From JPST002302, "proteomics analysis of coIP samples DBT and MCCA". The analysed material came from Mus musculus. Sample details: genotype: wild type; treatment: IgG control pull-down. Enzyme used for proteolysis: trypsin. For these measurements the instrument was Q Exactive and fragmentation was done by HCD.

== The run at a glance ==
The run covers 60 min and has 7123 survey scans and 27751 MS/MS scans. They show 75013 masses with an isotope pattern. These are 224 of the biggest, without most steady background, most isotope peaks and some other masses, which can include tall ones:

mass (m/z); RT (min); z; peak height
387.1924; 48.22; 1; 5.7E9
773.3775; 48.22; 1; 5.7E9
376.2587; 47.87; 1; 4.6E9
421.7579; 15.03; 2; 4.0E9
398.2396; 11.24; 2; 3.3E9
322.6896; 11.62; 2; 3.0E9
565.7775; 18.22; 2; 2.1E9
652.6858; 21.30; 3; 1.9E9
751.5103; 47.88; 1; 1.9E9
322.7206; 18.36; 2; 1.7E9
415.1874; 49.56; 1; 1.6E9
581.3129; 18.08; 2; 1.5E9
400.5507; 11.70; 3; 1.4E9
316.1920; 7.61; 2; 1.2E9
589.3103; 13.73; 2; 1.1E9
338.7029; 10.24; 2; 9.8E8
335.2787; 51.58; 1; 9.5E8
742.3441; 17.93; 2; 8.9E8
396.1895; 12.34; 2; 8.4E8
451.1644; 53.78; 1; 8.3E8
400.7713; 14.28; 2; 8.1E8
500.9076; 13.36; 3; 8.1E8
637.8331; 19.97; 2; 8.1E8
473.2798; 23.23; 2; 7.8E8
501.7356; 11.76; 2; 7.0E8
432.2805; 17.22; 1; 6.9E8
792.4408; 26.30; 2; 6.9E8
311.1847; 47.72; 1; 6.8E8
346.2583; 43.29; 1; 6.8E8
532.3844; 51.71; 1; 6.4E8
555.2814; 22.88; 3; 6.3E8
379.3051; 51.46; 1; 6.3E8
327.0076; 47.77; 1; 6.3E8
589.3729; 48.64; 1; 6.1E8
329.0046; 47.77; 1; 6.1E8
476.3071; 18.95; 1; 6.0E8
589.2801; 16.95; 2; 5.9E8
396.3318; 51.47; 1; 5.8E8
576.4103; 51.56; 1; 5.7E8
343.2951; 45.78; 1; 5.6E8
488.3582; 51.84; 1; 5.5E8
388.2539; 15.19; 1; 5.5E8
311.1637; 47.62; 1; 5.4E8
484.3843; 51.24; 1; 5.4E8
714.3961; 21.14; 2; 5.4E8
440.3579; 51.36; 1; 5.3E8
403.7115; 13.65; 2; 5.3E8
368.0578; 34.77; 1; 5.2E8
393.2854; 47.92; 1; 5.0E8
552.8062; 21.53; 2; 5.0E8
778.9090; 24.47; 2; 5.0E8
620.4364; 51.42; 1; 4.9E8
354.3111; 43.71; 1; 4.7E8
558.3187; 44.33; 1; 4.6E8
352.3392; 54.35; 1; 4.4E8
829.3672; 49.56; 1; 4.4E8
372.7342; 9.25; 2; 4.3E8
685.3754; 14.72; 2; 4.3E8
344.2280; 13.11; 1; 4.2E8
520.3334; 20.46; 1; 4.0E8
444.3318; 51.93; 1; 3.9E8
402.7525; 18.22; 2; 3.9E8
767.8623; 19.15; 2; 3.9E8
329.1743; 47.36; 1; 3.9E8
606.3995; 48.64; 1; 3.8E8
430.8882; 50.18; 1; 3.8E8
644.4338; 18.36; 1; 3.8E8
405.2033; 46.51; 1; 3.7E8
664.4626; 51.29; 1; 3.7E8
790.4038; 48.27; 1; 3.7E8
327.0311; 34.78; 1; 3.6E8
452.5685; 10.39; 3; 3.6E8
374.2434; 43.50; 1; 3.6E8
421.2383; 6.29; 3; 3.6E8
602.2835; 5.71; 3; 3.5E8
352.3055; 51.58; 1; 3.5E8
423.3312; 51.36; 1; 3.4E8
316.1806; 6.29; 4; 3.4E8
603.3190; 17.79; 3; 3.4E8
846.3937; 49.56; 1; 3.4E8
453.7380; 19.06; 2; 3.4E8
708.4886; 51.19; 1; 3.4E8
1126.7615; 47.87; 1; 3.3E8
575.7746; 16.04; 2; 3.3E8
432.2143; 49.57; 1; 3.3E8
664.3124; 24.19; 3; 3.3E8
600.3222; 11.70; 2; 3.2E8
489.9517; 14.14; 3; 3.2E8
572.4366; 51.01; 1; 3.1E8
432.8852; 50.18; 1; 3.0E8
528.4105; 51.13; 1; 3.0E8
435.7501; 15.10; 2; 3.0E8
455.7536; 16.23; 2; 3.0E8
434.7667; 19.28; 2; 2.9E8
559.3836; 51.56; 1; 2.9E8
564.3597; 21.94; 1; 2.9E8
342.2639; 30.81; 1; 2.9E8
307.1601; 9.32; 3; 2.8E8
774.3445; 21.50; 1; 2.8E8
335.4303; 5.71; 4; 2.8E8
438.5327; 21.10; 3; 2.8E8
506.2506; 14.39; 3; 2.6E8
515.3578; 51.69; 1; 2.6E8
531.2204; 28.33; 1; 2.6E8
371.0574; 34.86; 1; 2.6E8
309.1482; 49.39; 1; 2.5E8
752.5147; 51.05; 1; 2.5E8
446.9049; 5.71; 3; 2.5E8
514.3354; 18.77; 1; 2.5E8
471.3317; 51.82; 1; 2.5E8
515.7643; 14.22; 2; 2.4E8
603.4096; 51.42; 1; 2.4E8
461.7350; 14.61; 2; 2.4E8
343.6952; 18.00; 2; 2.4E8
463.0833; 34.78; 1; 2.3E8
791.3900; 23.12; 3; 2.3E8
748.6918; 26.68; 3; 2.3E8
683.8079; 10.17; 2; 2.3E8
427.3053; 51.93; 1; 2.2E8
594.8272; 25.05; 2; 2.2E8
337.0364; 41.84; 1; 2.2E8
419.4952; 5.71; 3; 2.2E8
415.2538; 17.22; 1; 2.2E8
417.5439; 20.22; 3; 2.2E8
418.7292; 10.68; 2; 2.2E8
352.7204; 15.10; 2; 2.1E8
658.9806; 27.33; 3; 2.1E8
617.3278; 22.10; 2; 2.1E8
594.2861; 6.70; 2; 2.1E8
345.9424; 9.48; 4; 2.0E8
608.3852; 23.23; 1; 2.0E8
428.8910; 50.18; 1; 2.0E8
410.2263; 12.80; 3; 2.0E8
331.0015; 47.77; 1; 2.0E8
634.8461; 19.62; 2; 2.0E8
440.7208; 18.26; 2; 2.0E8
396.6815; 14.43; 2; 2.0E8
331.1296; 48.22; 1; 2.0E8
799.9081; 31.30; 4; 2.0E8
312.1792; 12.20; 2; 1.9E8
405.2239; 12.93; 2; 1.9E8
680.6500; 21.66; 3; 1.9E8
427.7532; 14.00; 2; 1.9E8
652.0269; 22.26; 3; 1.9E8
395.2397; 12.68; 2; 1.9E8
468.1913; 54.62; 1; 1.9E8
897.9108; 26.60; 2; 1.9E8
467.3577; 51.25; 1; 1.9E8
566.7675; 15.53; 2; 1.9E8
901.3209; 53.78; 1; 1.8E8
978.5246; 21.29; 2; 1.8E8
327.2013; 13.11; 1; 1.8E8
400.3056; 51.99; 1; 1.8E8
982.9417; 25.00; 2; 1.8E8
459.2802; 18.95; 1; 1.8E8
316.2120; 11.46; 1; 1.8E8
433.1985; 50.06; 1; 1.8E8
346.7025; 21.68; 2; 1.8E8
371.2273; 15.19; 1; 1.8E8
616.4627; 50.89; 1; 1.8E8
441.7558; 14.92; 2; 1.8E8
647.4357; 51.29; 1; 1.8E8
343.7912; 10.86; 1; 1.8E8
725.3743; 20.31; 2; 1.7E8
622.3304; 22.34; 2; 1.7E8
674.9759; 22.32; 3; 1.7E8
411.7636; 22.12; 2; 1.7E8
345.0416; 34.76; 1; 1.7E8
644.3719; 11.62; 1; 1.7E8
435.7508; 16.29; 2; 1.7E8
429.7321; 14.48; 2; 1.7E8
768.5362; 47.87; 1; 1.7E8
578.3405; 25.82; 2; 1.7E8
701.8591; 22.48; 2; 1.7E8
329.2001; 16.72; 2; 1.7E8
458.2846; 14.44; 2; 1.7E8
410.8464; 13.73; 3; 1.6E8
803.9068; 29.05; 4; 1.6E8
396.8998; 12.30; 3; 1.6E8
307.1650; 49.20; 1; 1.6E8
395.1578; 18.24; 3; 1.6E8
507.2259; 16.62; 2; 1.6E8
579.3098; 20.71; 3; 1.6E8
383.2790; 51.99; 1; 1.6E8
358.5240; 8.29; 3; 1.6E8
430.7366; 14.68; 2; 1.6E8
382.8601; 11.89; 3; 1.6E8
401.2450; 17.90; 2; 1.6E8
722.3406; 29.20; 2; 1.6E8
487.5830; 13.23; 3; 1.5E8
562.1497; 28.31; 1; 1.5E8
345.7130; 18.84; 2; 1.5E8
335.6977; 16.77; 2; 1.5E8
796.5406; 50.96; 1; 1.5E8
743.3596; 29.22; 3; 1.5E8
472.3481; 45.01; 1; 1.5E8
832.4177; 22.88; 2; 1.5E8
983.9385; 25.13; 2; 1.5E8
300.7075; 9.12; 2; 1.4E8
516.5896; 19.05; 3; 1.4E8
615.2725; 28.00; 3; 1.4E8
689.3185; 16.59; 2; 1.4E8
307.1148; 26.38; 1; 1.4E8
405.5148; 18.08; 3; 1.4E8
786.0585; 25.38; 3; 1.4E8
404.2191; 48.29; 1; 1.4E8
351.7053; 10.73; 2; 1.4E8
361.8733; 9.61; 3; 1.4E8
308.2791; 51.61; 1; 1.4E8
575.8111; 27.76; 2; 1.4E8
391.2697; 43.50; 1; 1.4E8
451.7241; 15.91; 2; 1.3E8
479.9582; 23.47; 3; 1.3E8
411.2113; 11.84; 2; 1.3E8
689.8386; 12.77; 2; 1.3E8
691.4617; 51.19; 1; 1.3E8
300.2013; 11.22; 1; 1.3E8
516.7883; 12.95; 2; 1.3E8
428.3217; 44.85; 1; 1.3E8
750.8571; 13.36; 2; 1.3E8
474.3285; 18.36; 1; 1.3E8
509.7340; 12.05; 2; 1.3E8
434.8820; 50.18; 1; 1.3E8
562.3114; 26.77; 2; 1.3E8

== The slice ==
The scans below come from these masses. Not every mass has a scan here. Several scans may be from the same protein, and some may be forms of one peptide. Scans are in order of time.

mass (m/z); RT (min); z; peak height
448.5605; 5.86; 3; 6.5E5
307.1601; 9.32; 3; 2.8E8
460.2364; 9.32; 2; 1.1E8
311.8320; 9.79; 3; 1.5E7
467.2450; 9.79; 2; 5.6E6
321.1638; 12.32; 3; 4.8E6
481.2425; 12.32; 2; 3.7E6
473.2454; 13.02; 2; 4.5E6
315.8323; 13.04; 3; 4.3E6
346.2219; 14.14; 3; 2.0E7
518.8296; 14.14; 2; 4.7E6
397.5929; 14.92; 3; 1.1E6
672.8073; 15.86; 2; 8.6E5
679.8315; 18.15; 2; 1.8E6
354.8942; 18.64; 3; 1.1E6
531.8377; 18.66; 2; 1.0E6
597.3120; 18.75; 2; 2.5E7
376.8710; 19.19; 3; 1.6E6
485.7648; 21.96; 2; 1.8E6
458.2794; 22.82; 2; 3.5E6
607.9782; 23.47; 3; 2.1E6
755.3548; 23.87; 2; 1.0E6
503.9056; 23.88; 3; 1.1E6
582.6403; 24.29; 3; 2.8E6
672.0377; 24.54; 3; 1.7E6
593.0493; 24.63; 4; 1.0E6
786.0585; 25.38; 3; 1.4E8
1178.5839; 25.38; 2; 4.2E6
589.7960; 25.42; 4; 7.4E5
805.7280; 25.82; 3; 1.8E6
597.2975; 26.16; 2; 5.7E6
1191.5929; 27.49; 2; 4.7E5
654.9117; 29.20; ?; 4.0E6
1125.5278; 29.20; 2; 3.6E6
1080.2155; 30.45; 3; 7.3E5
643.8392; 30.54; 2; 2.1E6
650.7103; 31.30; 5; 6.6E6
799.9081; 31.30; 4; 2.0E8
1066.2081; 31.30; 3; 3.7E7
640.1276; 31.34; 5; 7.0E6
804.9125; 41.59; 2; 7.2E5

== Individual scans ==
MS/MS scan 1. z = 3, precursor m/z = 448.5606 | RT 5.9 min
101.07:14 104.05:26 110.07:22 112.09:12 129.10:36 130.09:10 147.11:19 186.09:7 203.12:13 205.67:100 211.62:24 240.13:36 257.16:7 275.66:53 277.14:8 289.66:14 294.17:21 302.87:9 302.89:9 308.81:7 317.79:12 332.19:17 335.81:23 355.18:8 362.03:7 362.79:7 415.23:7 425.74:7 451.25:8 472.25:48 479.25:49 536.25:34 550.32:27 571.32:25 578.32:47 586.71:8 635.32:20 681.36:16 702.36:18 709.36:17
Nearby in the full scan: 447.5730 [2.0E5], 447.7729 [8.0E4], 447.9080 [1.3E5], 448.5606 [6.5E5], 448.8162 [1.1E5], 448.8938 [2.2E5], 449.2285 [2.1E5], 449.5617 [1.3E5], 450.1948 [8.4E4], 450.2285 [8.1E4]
Ions assigned: 147.11 y1, 332.19 y3, 536.25 y5, 635.32 y6, 294.17 b2, 211.62 b3^2, 479.25 b4, 240.13 b4^2, 578.32 b5, 289.66 b5^2, 709.36 b6, 355.18 b6^2, 129.10 y1-H2O, 130.09 y1-NH3, 257.16 y2-H2O, 415.23 y4-CH4SO, 472.25 y5-CH4SO, 571.32 y6-CH4SO, 702.36 y7-CH4SO, 277.14 b2-NH3, 451.25 a4, 550.32 a5, 681.36 a6, 186.09 int(QG), 101.07 immonium Q, 104.05 immonium M, 110.07 immonium H, 112.09 immonium R-NH3
Candidate sequences: {"RHQGVMVGM[+15.9949]GQK": "99%"}
Protein: Actin, alpha cardiac muscle 1 (Actc1, P68033) (or a close relative)

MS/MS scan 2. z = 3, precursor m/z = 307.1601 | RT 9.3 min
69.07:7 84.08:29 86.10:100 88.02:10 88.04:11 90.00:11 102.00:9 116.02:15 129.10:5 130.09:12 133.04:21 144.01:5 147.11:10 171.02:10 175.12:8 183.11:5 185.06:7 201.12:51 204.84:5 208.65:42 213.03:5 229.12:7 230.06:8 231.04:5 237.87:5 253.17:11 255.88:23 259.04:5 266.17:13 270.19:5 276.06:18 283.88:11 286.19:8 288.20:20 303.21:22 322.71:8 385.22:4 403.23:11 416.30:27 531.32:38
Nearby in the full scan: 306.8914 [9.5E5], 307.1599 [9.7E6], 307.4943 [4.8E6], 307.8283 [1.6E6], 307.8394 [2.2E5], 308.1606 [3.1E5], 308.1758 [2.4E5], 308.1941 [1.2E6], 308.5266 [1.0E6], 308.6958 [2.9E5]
Ions assigned: 147.11 y1, 303.21 y2, 416.30 y3, 208.65 y3^2, 531.32 y4, 266.17 y4^2, 322.71 y5^2, 276.06 b2, 129.10 y1-H2O, 130.09 y1-NH3, 286.19 y2-NH3, 133.04 a1, 201.12 int(DI-CO), 229.12 int(DI), 270.19 int(IR), 385.22 int(DIR), 84.08 immonium K-NH3, 86.10 immonium L/I, 88.04 immonium D
Candidate sequences: {"C[+57.0215]DIDIRK": "99%"}
Protein: Actin, alpha cardiac muscle 1 (Actc1, P68033) (or a close relative)

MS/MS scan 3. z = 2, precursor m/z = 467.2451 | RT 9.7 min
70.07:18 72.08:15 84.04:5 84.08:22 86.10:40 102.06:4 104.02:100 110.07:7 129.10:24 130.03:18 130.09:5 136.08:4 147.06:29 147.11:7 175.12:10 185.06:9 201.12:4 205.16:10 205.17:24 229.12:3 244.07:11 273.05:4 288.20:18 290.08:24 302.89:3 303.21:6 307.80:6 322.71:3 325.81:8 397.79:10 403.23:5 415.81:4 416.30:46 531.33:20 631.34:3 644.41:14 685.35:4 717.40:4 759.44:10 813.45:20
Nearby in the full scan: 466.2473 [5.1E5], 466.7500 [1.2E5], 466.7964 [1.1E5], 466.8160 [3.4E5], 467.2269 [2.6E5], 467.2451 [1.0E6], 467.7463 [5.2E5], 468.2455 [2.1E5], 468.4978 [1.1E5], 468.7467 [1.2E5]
Against scan 2, the neutral mass is about 14.02 Da heavier. The peaks in common include that scan's y1, y2, y3, y4 and y5^2. Moved by the same mass: that scan's b2 to 290.08.
Ions assigned: 147.11 y1, 303.21 y2, 416.30 y3, 531.33 y4, 644.41 y5, 322.71 y5^2, 759.44 y6, 290.08 b2, 129.10 y1-H2O, 130.09 y1-NH3, 147.06 a1, 84.08 immonium K-NH3, 86.10 immonium L/I
Candidate sequences: {"C[+71.0371]DIDIRK": "90%"}
Protein: Actin, alpha cardiac muscle 1 (Actc1, P68033) (or a close relative)

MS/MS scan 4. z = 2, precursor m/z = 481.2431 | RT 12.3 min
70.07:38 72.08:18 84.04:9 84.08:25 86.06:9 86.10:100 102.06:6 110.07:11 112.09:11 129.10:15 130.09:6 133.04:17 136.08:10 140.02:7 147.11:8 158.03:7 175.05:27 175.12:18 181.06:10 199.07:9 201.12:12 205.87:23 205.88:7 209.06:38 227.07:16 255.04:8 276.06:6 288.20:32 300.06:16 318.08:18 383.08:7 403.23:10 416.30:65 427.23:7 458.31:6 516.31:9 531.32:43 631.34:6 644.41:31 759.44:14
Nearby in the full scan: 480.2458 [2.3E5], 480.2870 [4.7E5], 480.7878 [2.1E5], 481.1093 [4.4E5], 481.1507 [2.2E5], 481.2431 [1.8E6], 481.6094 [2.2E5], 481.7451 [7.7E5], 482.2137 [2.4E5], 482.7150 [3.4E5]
Compared with scan 2, this peptide measures about 42.01 Da heavier. The peaks in common include scan 2's y1, y3 and y4. Shifted by that mass: that scan's b2 to 318.08.
Ions assigned: 147.11 y1, 416.30 y3, 531.32 y4, 644.41 y5, 759.44 y6, 318.08 b2, 129.10 y1-H2O, 130.09 y1-NH3, 300.06 b2-H2O, 175.05 a1, 84.08 immonium K-NH3, 86.10 immonium L/I, 112.09 immonium R-NH3, 133.04 immonium C(cam)
Candidate sequences: {"[+42.0106]-C[+57.0215]DIDIRK": "90%"}
Protein: Actin, alpha cardiac muscle 1 (Actc1, P68033) (or a close relative)

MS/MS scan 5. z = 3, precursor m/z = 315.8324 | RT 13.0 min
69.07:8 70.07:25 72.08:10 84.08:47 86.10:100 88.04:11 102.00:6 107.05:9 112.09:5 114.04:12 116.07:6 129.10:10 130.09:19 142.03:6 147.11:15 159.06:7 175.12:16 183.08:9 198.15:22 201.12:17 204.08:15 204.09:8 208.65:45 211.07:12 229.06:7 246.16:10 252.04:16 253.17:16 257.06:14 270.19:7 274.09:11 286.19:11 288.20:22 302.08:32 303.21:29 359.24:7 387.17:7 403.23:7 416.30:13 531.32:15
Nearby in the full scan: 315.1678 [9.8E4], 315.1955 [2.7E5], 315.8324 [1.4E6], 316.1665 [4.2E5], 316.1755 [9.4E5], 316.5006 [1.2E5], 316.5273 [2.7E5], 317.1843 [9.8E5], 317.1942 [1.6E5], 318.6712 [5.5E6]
Against scan 2, this peptide measures about 26.02 Da heavier. The peaks in common include scan 2's y1, y2, y3, y3^2 and y4. Moved by the same mass: scan 2's b2 to 302.08.
Ions assigned: 147.11 y1, 303.21 y2, 416.30 y3, 208.65 y3^2, 531.32 y4, 302.08 b2, 129.10 y1-H2O, 130.09 y1-NH3, 286.19 y2-NH3, 159.06 a1, 274.09 a2, 387.17 a3, 270.19 int(IR), 84.08 immonium K-NH3, 86.10 immonium L/I, 88.04 immonium D, 112.09 immonium R-NH3
Candidate sequences: {"[+26.0157]-C[+57.0215]DIDIRK": "90%"}
Protein: Actin, alpha cardiac muscle 1 (Actc1, P68033) (or a close relative)

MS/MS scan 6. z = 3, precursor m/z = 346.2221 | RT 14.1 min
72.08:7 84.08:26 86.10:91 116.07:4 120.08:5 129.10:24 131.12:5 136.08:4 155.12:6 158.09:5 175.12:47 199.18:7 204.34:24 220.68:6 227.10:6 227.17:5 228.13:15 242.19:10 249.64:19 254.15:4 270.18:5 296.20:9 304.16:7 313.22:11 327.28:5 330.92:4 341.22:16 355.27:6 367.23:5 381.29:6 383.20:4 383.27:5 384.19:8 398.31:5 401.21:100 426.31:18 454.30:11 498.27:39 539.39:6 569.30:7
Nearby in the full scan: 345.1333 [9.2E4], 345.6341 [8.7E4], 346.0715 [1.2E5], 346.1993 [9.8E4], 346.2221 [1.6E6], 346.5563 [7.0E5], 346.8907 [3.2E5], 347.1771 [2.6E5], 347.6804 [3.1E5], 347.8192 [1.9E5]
Ions assigned: 175.12 y1, 304.16 y2, 401.21 y3, 498.27 y4, 249.64 y4^2, 569.30 y5, 228.13 y6^3, 242.19 b2, 355.27 b3, 539.39 b5, 158.09 y1-NH3, 383.20 y3-H2O, 384.19 y3-NH3, 327.28 a3, 199.18 int(II-CO), 227.10 int(PE), 227.17 int(II), 426.31 int(KIIA), 84.08 immonium K-NH3, 86.10 immonium L/I
Candidate sequences: {"IKIIAPPER": "98%"}
Protein: Actin, alpha cardiac muscle 1 (Actc1, P68033) (or a close relative)

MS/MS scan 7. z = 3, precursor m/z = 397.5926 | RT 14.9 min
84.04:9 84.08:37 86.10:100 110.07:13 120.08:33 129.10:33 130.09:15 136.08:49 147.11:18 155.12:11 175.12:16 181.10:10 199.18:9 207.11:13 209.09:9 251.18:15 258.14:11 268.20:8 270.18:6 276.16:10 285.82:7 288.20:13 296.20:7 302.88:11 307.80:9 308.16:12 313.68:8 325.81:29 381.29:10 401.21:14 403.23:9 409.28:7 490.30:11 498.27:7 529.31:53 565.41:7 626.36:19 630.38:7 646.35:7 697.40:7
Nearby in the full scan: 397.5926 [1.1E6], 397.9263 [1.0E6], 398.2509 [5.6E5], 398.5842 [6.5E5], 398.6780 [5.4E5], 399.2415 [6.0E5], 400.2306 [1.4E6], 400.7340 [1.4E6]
Ions assigned: 147.11 y1, 529.31 y4, 626.36 y5, 313.68 y5^2, 697.40 y6, 268.20 b2, 381.29 b3, 565.41 b5, 129.10 y1-H2O, 130.09 y1-NH3, 251.18 b2-NH3, 84.04 immonium E-H2O, 84.08 immonium K-NH3, 86.10 immonium L/I
Candidate sequences: {"[+26.0157]-IKIIAPPERK": "85%"}
Protein: Actin, alpha cardiac muscle 1 (Actc1, P68033) (or a close relative)

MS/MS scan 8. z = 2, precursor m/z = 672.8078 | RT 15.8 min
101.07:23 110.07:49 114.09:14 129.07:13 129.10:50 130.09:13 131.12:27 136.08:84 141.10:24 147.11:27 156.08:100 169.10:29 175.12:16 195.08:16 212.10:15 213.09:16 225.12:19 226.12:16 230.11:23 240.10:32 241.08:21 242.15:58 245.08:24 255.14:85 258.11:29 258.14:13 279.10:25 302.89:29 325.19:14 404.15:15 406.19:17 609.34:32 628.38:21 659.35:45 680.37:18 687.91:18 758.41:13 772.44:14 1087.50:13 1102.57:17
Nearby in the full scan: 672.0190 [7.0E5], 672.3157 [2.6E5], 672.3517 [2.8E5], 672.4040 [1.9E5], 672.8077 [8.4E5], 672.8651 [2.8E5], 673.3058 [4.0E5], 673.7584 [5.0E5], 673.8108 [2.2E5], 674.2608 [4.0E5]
Ions assigned: 156.08 y1, 255.14 y2, 609.34 y6, 680.37 y7, 1087.50 y10, 258.11 b2, 240.10 b2-H2O, 241.08 b2-NH3, 404.15 b3-NH3, 101.07 a1, 230.11 a2, 129.07 int(AG), 226.12 int(AGP), 245.08 int(DE), 279.10 int(YD), 110.07 immonium H, 136.08 immonium Y
Candidate sequences: {"QEYDEAGPSIVH": "90%"}
Protein: Actin, alpha cardiac muscle 1 (Actc1, P68033) (or a close relative)

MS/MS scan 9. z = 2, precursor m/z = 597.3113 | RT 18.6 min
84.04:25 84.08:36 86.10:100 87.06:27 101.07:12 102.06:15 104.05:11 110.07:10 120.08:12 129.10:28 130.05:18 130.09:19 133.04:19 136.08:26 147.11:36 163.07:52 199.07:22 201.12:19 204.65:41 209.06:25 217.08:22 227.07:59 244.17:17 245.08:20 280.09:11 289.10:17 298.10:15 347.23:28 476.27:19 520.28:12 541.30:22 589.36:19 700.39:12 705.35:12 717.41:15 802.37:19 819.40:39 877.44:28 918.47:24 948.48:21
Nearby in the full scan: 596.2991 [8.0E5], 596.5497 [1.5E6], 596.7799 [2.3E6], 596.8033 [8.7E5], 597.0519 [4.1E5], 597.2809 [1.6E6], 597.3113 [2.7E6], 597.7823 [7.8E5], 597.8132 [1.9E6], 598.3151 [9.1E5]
Ions assigned: 163.07 y2, 520.28 b4, 705.35 b6, 819.40 b7, 918.47 b8, 802.37 b7-NH3, 84.08 immonium K-NH3, 86.10 immonium L/I, 87.06 immonium N, 136.08 immonium Y
Candidate sequences: {"KDLYANNVLSG": "99%"}
Protein: Actin, alpha cardiac muscle 1 (Actc1, P68033) (or a close relative)

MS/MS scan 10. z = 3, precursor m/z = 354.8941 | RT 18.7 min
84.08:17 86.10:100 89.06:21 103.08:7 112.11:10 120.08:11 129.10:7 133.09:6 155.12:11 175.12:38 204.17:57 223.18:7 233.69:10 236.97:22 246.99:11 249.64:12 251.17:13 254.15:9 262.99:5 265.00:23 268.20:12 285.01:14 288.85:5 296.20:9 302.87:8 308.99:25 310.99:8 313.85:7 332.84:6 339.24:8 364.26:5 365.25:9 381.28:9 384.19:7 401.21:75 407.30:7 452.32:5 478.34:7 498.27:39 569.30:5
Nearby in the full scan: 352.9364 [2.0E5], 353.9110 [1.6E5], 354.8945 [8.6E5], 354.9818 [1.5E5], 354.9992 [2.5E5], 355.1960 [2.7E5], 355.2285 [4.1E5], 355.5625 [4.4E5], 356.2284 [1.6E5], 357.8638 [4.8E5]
Relative to scan 6, this peptide measures about 26.02 Da heavier. The peaks in common include that scan's y1, y3, y4, y4^2 and y5. Shifted by that mass: scan 6's b2 to 268.20, b3 to 381.28.
Ions assigned: 175.12 y1, 401.21 y3, 498.27 y4, 249.64 y4^2, 569.30 y5, 268.20 b2, 381.28 b3, 384.19 y3-NH3, 251.17 b2-NH3, 364.26 b3-NH3, 112.11 a1, 84.08 immonium K-NH3, 86.10 immonium L/I
Candidate sequences: {"[+26.0157]-IKIIAPPER": "85%"}
Protein: Actin, alpha cardiac muscle 1 (Actc1, P68033) (or a close relative)

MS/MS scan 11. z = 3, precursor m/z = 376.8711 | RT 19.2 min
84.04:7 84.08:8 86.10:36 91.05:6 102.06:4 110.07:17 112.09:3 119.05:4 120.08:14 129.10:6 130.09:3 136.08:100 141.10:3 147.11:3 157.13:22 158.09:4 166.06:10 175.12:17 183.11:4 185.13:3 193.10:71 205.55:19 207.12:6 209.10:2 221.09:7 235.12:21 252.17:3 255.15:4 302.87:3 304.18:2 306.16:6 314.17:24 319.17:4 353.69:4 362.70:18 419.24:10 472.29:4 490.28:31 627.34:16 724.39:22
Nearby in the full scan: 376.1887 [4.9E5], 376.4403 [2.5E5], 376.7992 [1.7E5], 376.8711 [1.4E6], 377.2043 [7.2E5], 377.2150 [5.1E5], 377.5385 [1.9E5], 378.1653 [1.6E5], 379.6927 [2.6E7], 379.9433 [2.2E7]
Ions assigned: 175.12 y1, 306.16 y2, 419.24 y3, 490.28 y4, 627.34 y5, 314.17 y5^2, 724.39 y6, 362.70 y6^2, 221.09 b2, 158.09 y1-NH3, 193.10 a2, 157.13 int(AL-CO), 185.13 int(AL), 207.12 int(PH-CO), 209.10 int(HA), 235.12 int(PH), 86.10 immonium L/I, 110.07 immonium H, 112.09 immonium R-NH3, 136.08 immonium Y
Candidate sequences: {"GYALPHAIMR": "99%"}
Protein: Actin, alpha cardiac muscle 1 (Actc1, P68033) (or a close relative)

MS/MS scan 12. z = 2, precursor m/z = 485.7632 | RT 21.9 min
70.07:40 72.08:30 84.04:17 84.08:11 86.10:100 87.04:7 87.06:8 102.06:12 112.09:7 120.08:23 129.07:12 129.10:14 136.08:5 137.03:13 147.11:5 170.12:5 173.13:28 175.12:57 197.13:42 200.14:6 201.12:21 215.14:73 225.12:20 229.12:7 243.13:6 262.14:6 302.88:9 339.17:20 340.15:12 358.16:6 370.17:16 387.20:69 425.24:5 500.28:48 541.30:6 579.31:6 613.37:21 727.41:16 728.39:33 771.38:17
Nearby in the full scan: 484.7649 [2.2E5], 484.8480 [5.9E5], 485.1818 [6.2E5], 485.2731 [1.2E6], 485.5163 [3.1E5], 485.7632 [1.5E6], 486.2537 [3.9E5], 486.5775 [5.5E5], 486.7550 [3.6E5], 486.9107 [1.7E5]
Ions assigned: 175.12 y1, 387.20 y3, 500.28 y4, 613.37 y5, 728.39 y6, 243.13 b2, 358.16 b3, 370.17 y3-NH3, 225.12 b2-H2O, 340.15 b3-H2O, 102.06 a1, 215.14 a2, 201.12 int(ID-CO), 229.12 int(ID), 70.07 immonium P, 84.04 immonium E-H2O, 86.10 immonium L/I, 112.09 immonium R-NH3
Candidate sequences: {"EIDILPDR": "99%"}
Protein: [Pyruvate dehydrogenase (acetyl-transferring)] kinase isozyme 4, mitochondrial (Pdk4, O70571)

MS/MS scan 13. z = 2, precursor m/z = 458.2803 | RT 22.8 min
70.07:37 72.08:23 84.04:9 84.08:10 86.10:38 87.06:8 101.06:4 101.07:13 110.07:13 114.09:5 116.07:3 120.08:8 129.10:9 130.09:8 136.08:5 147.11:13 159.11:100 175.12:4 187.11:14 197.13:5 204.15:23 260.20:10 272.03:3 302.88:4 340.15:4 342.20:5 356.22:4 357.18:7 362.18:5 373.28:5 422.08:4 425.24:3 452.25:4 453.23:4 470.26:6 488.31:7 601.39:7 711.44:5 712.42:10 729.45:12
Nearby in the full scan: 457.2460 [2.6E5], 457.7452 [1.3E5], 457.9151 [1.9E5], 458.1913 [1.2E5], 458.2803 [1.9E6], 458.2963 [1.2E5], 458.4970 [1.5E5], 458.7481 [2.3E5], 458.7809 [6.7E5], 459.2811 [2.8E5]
Ions assigned: 147.11 y1, 260.20 y2, 373.28 y3, 488.31 y4, 601.39 y5, 729.45 y6, 187.11 b2, 129.10 y1-H2O, 130.09 y1-NH3, 711.44 y6-H2O, 712.42 y6-NH3, 356.22 y6-H2O^2, 159.11 a2, 342.20 int(IDL), 357.18 int(QID), 470.26 int(QIDL), 72.08 immonium V, 84.04 immonium Q-NH3, 84.08 immonium K-NH3, 86.10 immonium L/I, 101.07 immonium Q
Candidate sequences: {"SVQIDLLK": "99%"}
Protein: Caveolae-associated protein 4 (Cavin4, A2AMM0)

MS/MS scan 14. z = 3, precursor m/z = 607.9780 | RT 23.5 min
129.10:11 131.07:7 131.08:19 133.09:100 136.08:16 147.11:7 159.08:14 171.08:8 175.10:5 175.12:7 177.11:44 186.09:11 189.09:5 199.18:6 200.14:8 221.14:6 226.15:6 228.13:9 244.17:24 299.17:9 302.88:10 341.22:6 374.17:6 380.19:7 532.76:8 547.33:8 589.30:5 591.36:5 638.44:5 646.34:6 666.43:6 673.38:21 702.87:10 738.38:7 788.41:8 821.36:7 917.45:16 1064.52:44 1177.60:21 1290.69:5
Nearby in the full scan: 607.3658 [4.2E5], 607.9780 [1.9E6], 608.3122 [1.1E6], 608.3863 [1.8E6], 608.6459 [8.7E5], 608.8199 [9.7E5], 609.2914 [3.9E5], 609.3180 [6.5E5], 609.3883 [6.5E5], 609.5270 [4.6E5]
Ions assigned: 147.11 y1, 244.17 y2, 673.38 y5, 788.41 y6, 917.45 y7, 1064.52 y8, 532.76 y8^2, 1177.60 y9, 589.30 y9^2, 1290.69 y10, 702.87 y11^2, 738.38 y12^2, 159.08 b2, 129.10 y1-H2O, 226.15 y2-H2O, 131.08 a2, 299.17 int(ANL), 341.22 int(NLI), 374.17 int(STAN)
Candidate sequences: {"ASSTANLIFEDC[+57.0215]RIPK": "99%"}
Protein: Short-chain specific acyl-CoA dehydrogenase, mitochondrial (Acads, Q07417)

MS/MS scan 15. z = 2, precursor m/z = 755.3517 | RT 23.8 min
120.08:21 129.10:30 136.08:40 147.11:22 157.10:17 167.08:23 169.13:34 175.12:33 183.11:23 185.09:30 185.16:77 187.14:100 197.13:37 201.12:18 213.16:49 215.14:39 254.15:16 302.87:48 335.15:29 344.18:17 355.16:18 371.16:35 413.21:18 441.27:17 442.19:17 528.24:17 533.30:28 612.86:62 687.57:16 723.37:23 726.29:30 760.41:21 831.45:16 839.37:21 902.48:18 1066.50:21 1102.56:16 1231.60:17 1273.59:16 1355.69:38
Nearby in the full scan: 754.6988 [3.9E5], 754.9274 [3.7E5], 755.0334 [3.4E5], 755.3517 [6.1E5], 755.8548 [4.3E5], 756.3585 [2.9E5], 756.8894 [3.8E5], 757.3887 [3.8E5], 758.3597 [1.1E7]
Ions assigned: 175.12 y1, 335.15 y2, 726.29 y5, 839.37 y6, 1066.50 y8, 185.09 b2, 167.08 b2-H2O, 355.16 b4-H2O, 157.10 a2, 120.08 immonium F
Candidate sequences: {"[+26.0157]-ASSTANLIFEDC[+57.0215]R": "85%"}
Protein: Short-chain specific acyl-CoA dehydrogenase, mitochondrial (Acads, Q07417)

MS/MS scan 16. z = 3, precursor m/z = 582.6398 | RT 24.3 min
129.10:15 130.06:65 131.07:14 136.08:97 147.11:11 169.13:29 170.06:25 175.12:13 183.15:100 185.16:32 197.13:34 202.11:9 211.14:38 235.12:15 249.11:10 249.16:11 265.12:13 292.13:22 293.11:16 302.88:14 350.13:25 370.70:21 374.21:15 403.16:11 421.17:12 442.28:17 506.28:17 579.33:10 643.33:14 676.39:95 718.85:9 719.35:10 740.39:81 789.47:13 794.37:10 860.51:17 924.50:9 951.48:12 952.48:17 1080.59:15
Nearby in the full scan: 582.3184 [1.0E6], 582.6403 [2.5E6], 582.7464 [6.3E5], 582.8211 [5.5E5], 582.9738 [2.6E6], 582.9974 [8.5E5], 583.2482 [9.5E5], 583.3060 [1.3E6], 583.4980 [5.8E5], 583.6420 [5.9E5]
Ions assigned: 175.12 y1, 506.28 y4, 643.33 y5, 740.39 y6, 370.70 y6^2, 924.50 y8, 718.85 y12^2, 197.13 b2, 442.28 y4-CH4SO, 579.33 y5-CH4SO, 676.39 y6-CH4SO, 789.47 y7-CH4SO, 860.51 y8-CH4SO, 1080.59 y10-CH4SO, 169.13 a2, 292.13 int(GYA), 350.13 int(YEG), 374.21 int(PIY), 421.17 int(EGYA), 136.08 immonium Y, 719.35 y12^2 isotope
Candidate sequences: {"VPIYEGYALPHAIM[+15.9949]R": "99%"}
Protein: Actin, alpha cardiac muscle 1 (Actc1, P68033) (or a close relative)

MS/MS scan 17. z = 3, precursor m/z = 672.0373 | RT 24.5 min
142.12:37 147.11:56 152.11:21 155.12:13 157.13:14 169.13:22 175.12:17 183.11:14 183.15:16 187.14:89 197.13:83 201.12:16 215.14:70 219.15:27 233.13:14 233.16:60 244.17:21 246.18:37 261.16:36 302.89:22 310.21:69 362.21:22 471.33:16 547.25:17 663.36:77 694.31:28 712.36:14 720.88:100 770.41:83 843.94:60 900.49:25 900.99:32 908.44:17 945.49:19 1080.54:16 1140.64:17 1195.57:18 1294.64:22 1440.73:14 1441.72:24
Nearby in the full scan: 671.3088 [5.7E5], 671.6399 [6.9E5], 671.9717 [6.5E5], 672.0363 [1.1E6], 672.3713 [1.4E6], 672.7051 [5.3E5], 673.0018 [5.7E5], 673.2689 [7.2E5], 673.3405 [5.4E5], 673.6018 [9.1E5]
Ions assigned: 147.11 y1, 246.18 y2, 1140.64 y10, 663.36 y12^2, 1440.73 y13, 720.88 y13^2, 770.41 y14^2, 843.94 y15^2, 900.49 y16^2, 215.14 b2, 712.36 y13-NH3^2, 197.13 b2-H2O, 310.21 b3-H2O, 187.14 a2, 233.16 int(LF-CO), 261.16 int(LF), 362.21 int(TLF), 900.99 y16^2 isotope, 1441.72 y13 isotope
Candidate sequences: {"LTLFVN[+0.9840]GQPRPLESSQVK": "90%"}
Protein: TFG protein (Tfg, Q9Z1A1)

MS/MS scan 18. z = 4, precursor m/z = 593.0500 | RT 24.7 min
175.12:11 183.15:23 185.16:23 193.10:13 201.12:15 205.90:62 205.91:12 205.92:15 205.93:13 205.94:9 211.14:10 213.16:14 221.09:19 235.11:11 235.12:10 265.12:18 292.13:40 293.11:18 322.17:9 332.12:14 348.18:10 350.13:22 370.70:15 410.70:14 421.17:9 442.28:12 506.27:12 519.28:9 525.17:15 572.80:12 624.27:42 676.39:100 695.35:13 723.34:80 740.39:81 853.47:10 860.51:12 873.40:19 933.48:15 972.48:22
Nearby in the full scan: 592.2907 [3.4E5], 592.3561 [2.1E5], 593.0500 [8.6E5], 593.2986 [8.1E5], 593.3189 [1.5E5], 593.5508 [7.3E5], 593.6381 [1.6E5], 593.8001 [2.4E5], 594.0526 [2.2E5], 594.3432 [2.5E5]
Compared with scan 16, this peptide measures about 623.27 Da heavier. The peaks in common include that scan's y1, y4, y6 and y6^2.
Ions assigned: 175.12 y1, 506.27 y4, 322.17 y5^2, 740.39 y6, 370.70 y6^2, 853.47 y7, 572.80 y10^2, 624.27 b6, 723.34 b7, 410.70 b8^2, 933.48 b9, 442.28 y4-CH4SO, 676.39 y6-CH4SO, 860.51 y8-CH4SO, 695.35 a7, 292.13 int(GYA), 332.12 int(YEG-H2O), 350.13 int(YEG), 421.17 int(EGYA)
Candidate sequences: {"DGVTHNVPIYEGYALPHAIM[+15.9949]R": "98%"}
Protein: Actin, alpha cardiac muscle 1 (Actc1, P68033) (or a close relative)

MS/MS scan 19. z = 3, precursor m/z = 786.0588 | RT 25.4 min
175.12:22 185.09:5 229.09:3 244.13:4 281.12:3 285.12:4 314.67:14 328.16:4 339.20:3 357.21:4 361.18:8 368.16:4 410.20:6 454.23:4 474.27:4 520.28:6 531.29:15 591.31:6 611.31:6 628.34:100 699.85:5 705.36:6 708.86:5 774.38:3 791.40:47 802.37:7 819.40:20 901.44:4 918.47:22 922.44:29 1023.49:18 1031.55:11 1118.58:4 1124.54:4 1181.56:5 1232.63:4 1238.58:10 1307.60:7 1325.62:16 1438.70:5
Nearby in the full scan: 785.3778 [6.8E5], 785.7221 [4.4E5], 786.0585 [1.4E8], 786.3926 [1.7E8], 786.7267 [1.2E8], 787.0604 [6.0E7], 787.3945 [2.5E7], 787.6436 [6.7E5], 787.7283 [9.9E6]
Against scan 9, this peptide measures about 1162.55 Da heavier. Shared peaks include scan 9's b4, b6, b7 and b8. Moved by the same mass: scan 9's y2 to 1325.62 (y13 here).
Ions assigned: 175.12 y1, 361.18 y3, 474.27 y4, 531.29 y5, 628.34 y6, 314.67 y6^2, 791.40 y7, 922.44 y8, 1023.49 y9, 1124.54 y10, 1181.56 y11, 1238.58 y12, 1325.62 y13, 1438.70 y14, 244.13 b2, 357.21 b3, 520.28 b4, 591.31 b5, 705.36 b6, 819.40 b7, 410.20 b7^2, 918.47 b8, 1031.55 b9, 1118.58 b10, 1232.63 b12, 611.31 y6-NH3, 774.38 y7-NH3, 1307.60 y13-H2O, 339.20 b3-H2O, 802.37 b7-NH3, 901.44 b8-NH3, 708.86 b14-H2O^2, 229.09 int(NN), 328.16 int(NNV), 454.23 int(PGIAD)
Candidate sequences: {"KDLYANNVLSGGTTMYPGIADR": "99%"}
Protein: Actin, alpha cardiac muscle 1 (Actc1, P68033) (or a close relative)

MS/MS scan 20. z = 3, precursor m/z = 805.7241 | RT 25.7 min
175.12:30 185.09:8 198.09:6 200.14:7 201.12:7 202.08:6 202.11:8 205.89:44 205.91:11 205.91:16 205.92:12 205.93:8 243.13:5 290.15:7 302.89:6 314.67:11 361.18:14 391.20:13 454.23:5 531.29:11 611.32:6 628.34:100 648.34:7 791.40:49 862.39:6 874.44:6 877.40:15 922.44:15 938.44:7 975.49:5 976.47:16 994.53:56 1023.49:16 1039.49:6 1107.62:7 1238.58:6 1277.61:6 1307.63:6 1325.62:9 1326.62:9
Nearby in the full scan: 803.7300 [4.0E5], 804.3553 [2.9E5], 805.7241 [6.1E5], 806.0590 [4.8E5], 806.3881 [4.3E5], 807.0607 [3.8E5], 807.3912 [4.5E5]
Ions assigned: 175.12 y1, 290.15 y2, 361.18 y3, 531.29 y5, 628.34 y6, 314.67 y6^2, 791.40 y7, 938.44 y8, 1039.49 y9, 611.32 y6-NH3, 874.44 y8-CH4SO, 975.49 y9-CH4SO, 1277.61 y13-CH4SO, 201.12 int(LS), 202.08 int(SGG), 454.23 int(PGIAD)
Candidate sequences: {"[+43.0058]-KDLYANNVLSGGTTM[+15.9949]YPGIADR": "30%"}
Protein: Actin, alpha cardiac muscle 1 (Actc1, P68033) (or a close relative), if the peptide is right

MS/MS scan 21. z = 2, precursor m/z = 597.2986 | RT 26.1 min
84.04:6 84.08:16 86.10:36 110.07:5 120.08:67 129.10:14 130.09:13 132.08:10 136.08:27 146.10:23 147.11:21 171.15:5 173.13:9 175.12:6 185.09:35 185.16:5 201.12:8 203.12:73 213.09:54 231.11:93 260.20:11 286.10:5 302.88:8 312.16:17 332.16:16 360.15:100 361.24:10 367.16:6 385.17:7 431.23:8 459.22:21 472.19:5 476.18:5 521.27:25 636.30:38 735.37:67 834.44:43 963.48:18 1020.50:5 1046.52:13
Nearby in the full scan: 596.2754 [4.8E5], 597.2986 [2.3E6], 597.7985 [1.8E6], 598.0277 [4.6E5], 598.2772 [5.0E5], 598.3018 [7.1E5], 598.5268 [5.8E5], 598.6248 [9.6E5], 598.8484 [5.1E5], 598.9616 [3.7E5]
Ions assigned: 147.11 y1, 260.20 y2, 735.37 y6, 834.44 y7, 963.48 y8, 231.11 b2, 360.15 b3, 459.22 b4, 129.10 y1-H2O, 130.09 y1-NH3, 332.16 a3, 431.23 a4, 173.13 int(SI-CO), 201.12 int(SI), 476.18 int(C[+57.0215]VES), 84.04 immonium E-H2O, 84.08 immonium K-NH3, 86.10 immonium L/I
Candidate sequences: {"MVEVC[+57.0215]VESIK": "95%"}
Protein: Aromatase (Cyp19a1, P28649)

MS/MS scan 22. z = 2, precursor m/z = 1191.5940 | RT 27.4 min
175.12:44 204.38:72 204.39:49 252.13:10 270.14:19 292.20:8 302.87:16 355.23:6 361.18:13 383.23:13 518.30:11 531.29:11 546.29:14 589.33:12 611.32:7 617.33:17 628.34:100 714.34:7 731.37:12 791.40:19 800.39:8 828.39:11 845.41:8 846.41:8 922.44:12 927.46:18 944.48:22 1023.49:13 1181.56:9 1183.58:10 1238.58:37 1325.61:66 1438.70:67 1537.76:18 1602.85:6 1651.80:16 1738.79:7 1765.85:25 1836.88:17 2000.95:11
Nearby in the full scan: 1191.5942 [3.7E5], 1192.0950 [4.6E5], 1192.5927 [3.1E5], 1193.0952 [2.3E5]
Relative to scan 19, this peptide measures about 26.02 Da heavier. Shared peaks include that scan's y6, y7, y8, y9, y11, y12, y13 and y14. Shifted by that mass: that scan's b2 to 270.14, b3 to 383.23, b4 to 546.29, b5 to 617.33, b6 to 731.37.
Ions assigned: 175.12 y1, 361.18 y3, 531.29 y5, 628.34 y6, 791.40 y7, 922.44 y8, 1023.49 y9, 1181.56 y11, 1238.58 y12, 1325.61 y13, 1438.70 y14, 1537.76 y15, 1651.80 y16, 1765.85 y17, 1836.88 y18, 270.14 b2, 383.23 b3, 546.29 b4, 617.33 b5, 731.37 b6, 845.41 b7, 944.48 b8, 611.32 y6-NH3, 252.13 b2-H2O, 714.34 b6-NH3, 828.39 b7-NH3, 927.46 b8-NH3, 355.23 a3, 518.30 a4, 589.33 a5, 846.41 b7 isotope
Candidate sequences: {"[+26.0157]-KDLYANNVLSGGTTMYPGIADR": "85%"}
Protein: Actin, alpha cardiac muscle 1 (Actc1, P68033) (or a close relative)

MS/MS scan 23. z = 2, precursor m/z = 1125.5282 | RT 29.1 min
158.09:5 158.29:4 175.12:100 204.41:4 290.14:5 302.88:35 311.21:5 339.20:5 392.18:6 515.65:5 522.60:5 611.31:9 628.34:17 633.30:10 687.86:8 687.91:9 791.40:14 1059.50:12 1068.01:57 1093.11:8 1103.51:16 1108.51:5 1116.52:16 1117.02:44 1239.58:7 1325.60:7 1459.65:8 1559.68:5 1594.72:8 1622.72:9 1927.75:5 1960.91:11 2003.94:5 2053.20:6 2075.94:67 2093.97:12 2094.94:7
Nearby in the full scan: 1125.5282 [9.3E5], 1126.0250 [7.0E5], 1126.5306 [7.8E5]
Ions assigned: no assignments
Candidate sequences: no peptide assigned

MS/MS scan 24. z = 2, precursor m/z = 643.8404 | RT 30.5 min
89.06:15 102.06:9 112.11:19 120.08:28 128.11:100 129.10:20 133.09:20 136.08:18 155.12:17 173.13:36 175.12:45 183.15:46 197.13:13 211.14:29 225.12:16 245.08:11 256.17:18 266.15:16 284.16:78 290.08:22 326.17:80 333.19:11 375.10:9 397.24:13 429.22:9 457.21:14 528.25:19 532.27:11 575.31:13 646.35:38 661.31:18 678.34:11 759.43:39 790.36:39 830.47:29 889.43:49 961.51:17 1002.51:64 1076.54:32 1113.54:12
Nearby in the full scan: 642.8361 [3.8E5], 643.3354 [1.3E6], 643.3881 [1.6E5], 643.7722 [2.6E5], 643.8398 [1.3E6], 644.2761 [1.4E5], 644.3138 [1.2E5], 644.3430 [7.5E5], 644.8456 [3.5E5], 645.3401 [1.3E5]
Ions assigned: 175.12 y1, 333.19 y3, 575.31 y5, 646.35 y6, 759.43 y7, 830.47 y8, 961.51 y9, 1076.54 y10, 211.14 b2, 326.17 b3, 457.21 b4, 528.25 b5, 112.11 a1, 183.15 a2, 429.22 a4, 256.17 int(ALA), 102.06 immonium E
Candidate sequences: {"[+26.0157]-LADMALALESAR": "90%"}
Protein: Short-chain specific acyl-CoA dehydrogenase, mitochondrial (Acads, Q07417)

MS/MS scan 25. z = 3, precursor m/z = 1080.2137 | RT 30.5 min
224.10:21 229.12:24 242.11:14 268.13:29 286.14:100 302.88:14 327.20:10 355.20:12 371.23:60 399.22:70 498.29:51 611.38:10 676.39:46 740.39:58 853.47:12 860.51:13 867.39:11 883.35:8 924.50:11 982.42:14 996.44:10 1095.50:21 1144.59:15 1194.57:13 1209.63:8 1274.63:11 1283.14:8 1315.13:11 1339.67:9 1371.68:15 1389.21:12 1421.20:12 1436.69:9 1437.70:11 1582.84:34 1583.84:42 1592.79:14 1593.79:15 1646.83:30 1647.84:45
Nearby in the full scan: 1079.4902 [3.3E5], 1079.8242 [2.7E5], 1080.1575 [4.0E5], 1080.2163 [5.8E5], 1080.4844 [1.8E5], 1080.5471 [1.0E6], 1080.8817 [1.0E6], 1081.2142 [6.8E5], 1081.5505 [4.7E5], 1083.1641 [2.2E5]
Ions assigned: 740.39 y6, 853.47 y7, 924.50 y8, 1144.59 y10, 1436.69 y12, 1646.83 y14, 229.12 b2, 286.14 b3, 399.22 b4, 498.29 b5, 611.38 b6, 1592.79 b16, 676.39 y6-CH4SO, 860.51 y8-CH4SO, 1209.63 y11-CH4SO, 1582.84 y14-CH4SO, 268.13 b3-H2O, 371.23 a4, 1437.70 y12 isotope, 1583.84 y14-CH4SO isotope, 1593.79 b16 isotope, 1647.84 y14 isotope
Candidate sequences: {"[+26.0157]-TTGIVLDSGDGVTHNVPIYEGYALPHAIM[+15.9949]R": "35%"}
Protein: Actin, alpha cardiac muscle 1 (Actc1, P68033) (or a close relative), if the peptide is right

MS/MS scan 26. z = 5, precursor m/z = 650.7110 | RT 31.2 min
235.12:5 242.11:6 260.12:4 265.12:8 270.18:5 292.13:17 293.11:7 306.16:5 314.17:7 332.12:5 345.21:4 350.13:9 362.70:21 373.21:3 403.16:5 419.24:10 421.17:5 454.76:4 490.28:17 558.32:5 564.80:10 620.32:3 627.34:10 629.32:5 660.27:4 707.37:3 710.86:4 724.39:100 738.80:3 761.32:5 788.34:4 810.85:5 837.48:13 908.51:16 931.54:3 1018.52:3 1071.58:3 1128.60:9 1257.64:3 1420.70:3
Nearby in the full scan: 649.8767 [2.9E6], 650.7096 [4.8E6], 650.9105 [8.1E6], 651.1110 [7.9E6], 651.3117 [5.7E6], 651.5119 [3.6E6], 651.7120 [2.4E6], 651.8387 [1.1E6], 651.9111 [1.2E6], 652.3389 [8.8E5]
Ions assigned: 306.16 y2, 419.24 y3, 490.28 y4, 627.34 y5, 314.17 y5^2, 724.39 y6, 362.70 y6^2, 837.48 y7, 908.51 y8, 454.76 y8^2, 1071.58 y9, 1128.60 y10, 564.80 y10^2, 1257.64 y11, 629.32 y11^2, 1420.70 y12, 710.86 y12^2, 260.12 b3, 373.21 b4, 707.37 y6-NH3, 620.32 y11-H2O^2, 242.11 b3-H2O, 345.21 a4, 235.12 int(PH), 265.12 int(YE-CO), 270.18 int(GIV), 292.13 int(GYA), 293.11 int(YE), 332.12 int(YEG-H2O), 350.13 int(YEG), 421.17 int(EGYA)
Candidate sequences: {"TTGIVLDSGDGVTHNVPIYEGYALPHAIMR with an iron(III) ion in place of three protons (+52.911 Da) (unlocalised)": "40%"}
Protein: Actin, alpha cardiac muscle 1 (Actc1, P68033) (or a close relative), if the peptide is right

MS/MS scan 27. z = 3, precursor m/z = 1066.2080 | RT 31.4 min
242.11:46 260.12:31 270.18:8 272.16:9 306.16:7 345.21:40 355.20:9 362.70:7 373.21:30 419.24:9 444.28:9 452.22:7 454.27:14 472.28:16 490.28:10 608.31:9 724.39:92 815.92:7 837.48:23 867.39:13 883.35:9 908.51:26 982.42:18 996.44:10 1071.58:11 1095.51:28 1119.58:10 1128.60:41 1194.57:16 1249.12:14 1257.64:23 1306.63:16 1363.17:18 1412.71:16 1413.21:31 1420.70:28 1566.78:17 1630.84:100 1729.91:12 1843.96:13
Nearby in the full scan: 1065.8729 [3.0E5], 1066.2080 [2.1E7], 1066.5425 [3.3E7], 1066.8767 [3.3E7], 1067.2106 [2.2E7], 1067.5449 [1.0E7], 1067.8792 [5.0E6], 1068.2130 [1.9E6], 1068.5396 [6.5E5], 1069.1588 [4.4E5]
Relative to scan 11, the neutral mass is about 2068.01 Da heavier. Recurring here: that scan's y2, y3, y4, y6 and y6^2.
Ions assigned: 306.16 y2, 419.24 y3, 490.28 y4, 724.39 y6, 362.70 y6^2, 837.48 y7, 908.51 y8, 1071.58 y9, 1128.60 y10, 1257.64 y11, 1420.70 y12, 1630.84 y14, 815.92 y14^2, 1729.91 y15, 1843.96 y16, 1119.58 y20^2, 1249.12 y23^2, 1306.63 y24^2, 1363.17 y25^2, 1412.71 y26^2, 260.12 b3, 373.21 b4, 472.28 b5, 1566.78 b16, 242.11 b3-H2O, 355.20 b4-H2O, 454.27 b5-H2O, 345.21 a4, 444.28 a5, 270.18 int(GIV), 272.16 int(TGI), 452.22 int(VTHN), 1413.21 y26^2 isotope
Candidate sequences: {"TTGIVLDSGDGVTHNVPIYEGYALPHAIMR": "99%"}
Protein: Actin, alpha cardiac muscle 1 (Actc1, P68033) (or a close relative)

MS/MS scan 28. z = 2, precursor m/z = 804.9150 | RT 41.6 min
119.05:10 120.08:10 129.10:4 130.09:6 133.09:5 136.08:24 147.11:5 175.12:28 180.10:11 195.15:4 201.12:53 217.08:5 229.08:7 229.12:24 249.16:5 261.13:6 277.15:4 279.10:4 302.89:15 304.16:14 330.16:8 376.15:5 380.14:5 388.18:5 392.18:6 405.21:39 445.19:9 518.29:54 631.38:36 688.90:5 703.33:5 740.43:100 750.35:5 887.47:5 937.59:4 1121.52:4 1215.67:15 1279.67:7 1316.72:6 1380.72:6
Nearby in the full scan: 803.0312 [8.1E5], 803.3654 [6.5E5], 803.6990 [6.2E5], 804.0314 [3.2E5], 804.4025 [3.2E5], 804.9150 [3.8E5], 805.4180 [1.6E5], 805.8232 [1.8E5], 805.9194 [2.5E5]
Ions assigned: no assignments
Candidate sequences: unassigned

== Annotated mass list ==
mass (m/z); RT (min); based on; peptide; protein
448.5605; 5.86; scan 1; RHQGVMVGM[+15.9949]GQK; Actc1 (or a close relative)
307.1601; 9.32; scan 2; C[+57.0215]DIDIRK; Actc1 (or a close relative)
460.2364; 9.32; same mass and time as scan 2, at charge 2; C[+57.0215]DIDIRK; Actc1 (or a close relative)
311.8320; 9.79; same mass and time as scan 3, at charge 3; C[+71.0371]DIDIRK; Actc1 (or a close relative)
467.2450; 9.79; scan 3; C[+71.0371]DIDIRK; Actc1 (or a close relative)
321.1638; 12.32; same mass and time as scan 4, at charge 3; [+42.0106]-C[+57.0215]DIDIRK; Actc1 (or a close relative)
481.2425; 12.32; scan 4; [+42.0106]-C[+57.0215]DIDIRK; Actc1 (or a close relative)
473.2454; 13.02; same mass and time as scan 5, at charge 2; [+26.0157]-C[+57.0215]DIDIRK; Actc1 (or a close relative)
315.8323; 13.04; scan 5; [+26.0157]-C[+57.0215]DIDIRK; Actc1 (or a close relative)
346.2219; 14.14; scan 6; IKIIAPPER; Actc1 (or a close relative)
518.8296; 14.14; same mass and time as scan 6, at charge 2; IKIIAPPER; Actc1 (or a close relative)
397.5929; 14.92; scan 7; [+26.0157]-IKIIAPPERK; Actc1 (or a close relative)
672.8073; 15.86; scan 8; QEYDEAGPSIVH; Actc1 (or a close relative)
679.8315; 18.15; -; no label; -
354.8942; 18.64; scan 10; [+26.0157]-IKIIAPPER; Actc1 (or a close relative)
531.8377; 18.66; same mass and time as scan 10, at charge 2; [+26.0157]-IKIIAPPER; Actc1 (or a close relative)
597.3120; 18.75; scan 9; KDLYANNVLSG; Actc1 (or a close relative)
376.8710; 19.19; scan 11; GYALPHAIMR; Actc1 (or a close relative)
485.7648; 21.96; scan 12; EIDILPDR; Pdk4
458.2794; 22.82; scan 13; SVQIDLLK; Cavin4
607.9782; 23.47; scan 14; ASSTANLIFEDC[+57.0215]RIPK; Acads
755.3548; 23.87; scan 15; [+26.0157]-ASSTANLIFEDC[+57.0215]R; Acads
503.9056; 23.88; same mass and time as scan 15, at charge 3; [+26.0157]-ASSTANLIFEDC[+57.0215]R; Acads
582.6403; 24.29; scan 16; VPIYEGYALPHAIM[+15.9949]R; Actc1 (or a close relative)
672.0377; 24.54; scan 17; LTLFVN[+0.9840]GQPRPLESSQVK; Tfg
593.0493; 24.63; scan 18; DGVTHNVPIYEGYALPHAIM[+15.9949]R; Actc1 (or a close relative)
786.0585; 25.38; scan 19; KDLYANNVLSGGTTMYPGIADR; Actc1 (or a close relative)
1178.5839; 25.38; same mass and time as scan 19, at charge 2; KDLYANNVLSGGTTMYPGIADR; Actc1 (or a close relative)
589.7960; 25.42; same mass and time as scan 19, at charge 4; KDLYANNVLSGGTTMYPGIADR; Actc1 (or a close relative)
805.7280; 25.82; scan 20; [+43.0058]-KDLYANNVLSGGTTM[+15.9949]YPGIADR (only a guess); Actc1 (or a close relative), if the peptide is right
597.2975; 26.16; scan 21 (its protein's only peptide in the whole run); MVEVC[+57.0215]VESIK; Cyp19a1 (rests on one peptide)
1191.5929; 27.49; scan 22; [+26.0157]-KDLYANNVLSGGTTMYPGIADR; Actc1 (or a close relative)
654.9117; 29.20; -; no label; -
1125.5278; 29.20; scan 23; no label; -
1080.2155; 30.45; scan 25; [+26.0157]-TTGIVLDSGDGVTHNVPIYEGYALPHAIM[+15.9949]R (only a guess); Actc1 (or a close relative), if the peptide is right
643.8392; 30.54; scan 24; [+26.0157]-LADMALALESAR; Acads
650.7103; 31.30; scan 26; TTGIVLDSGDGVTHNVPIYEGYALPHAIMR and an iron(III) ion in place of three protons (+52.911 Da), position not fixed by the fragments (only a guess); Actc1 (or a close relative), if the peptide is right
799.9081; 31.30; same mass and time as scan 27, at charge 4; TTGIVLDSGDGVTHNVPIYEGYALPHAIMR; Actc1 (or a close relative)
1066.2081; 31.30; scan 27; TTGIVLDSGDGVTHNVPIYEGYALPHAIMR; Actc1 (or a close relative)
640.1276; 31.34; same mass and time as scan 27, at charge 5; TTGIVLDSGDGVTHNVPIYEGYALPHAIMR; Actc1 (or a close relative)
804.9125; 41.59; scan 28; no label; -

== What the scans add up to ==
- Scans 1, 2, 3, 4, 5, 6, 7, 8, 9, 10, 11, 16, 18, 19, 22 and 27: 11 peptides of Actin, alpha cardiac muscle 1 (Actc1, P68033). These scans cover residues 41-52, 150-179, 287-314, 329-338 and 362-373 of its 377 residues. Each could also come from a close relative. Scans 20, 25 and 26 may belong here too.
- Scans 14, 15 and 24: 3 peptides of Short-chain specific acyl-CoA dehydrogenase, mitochondrial (Acads, Q07417). These scans cover residues 235-250 and 314-325 of its 412 residues.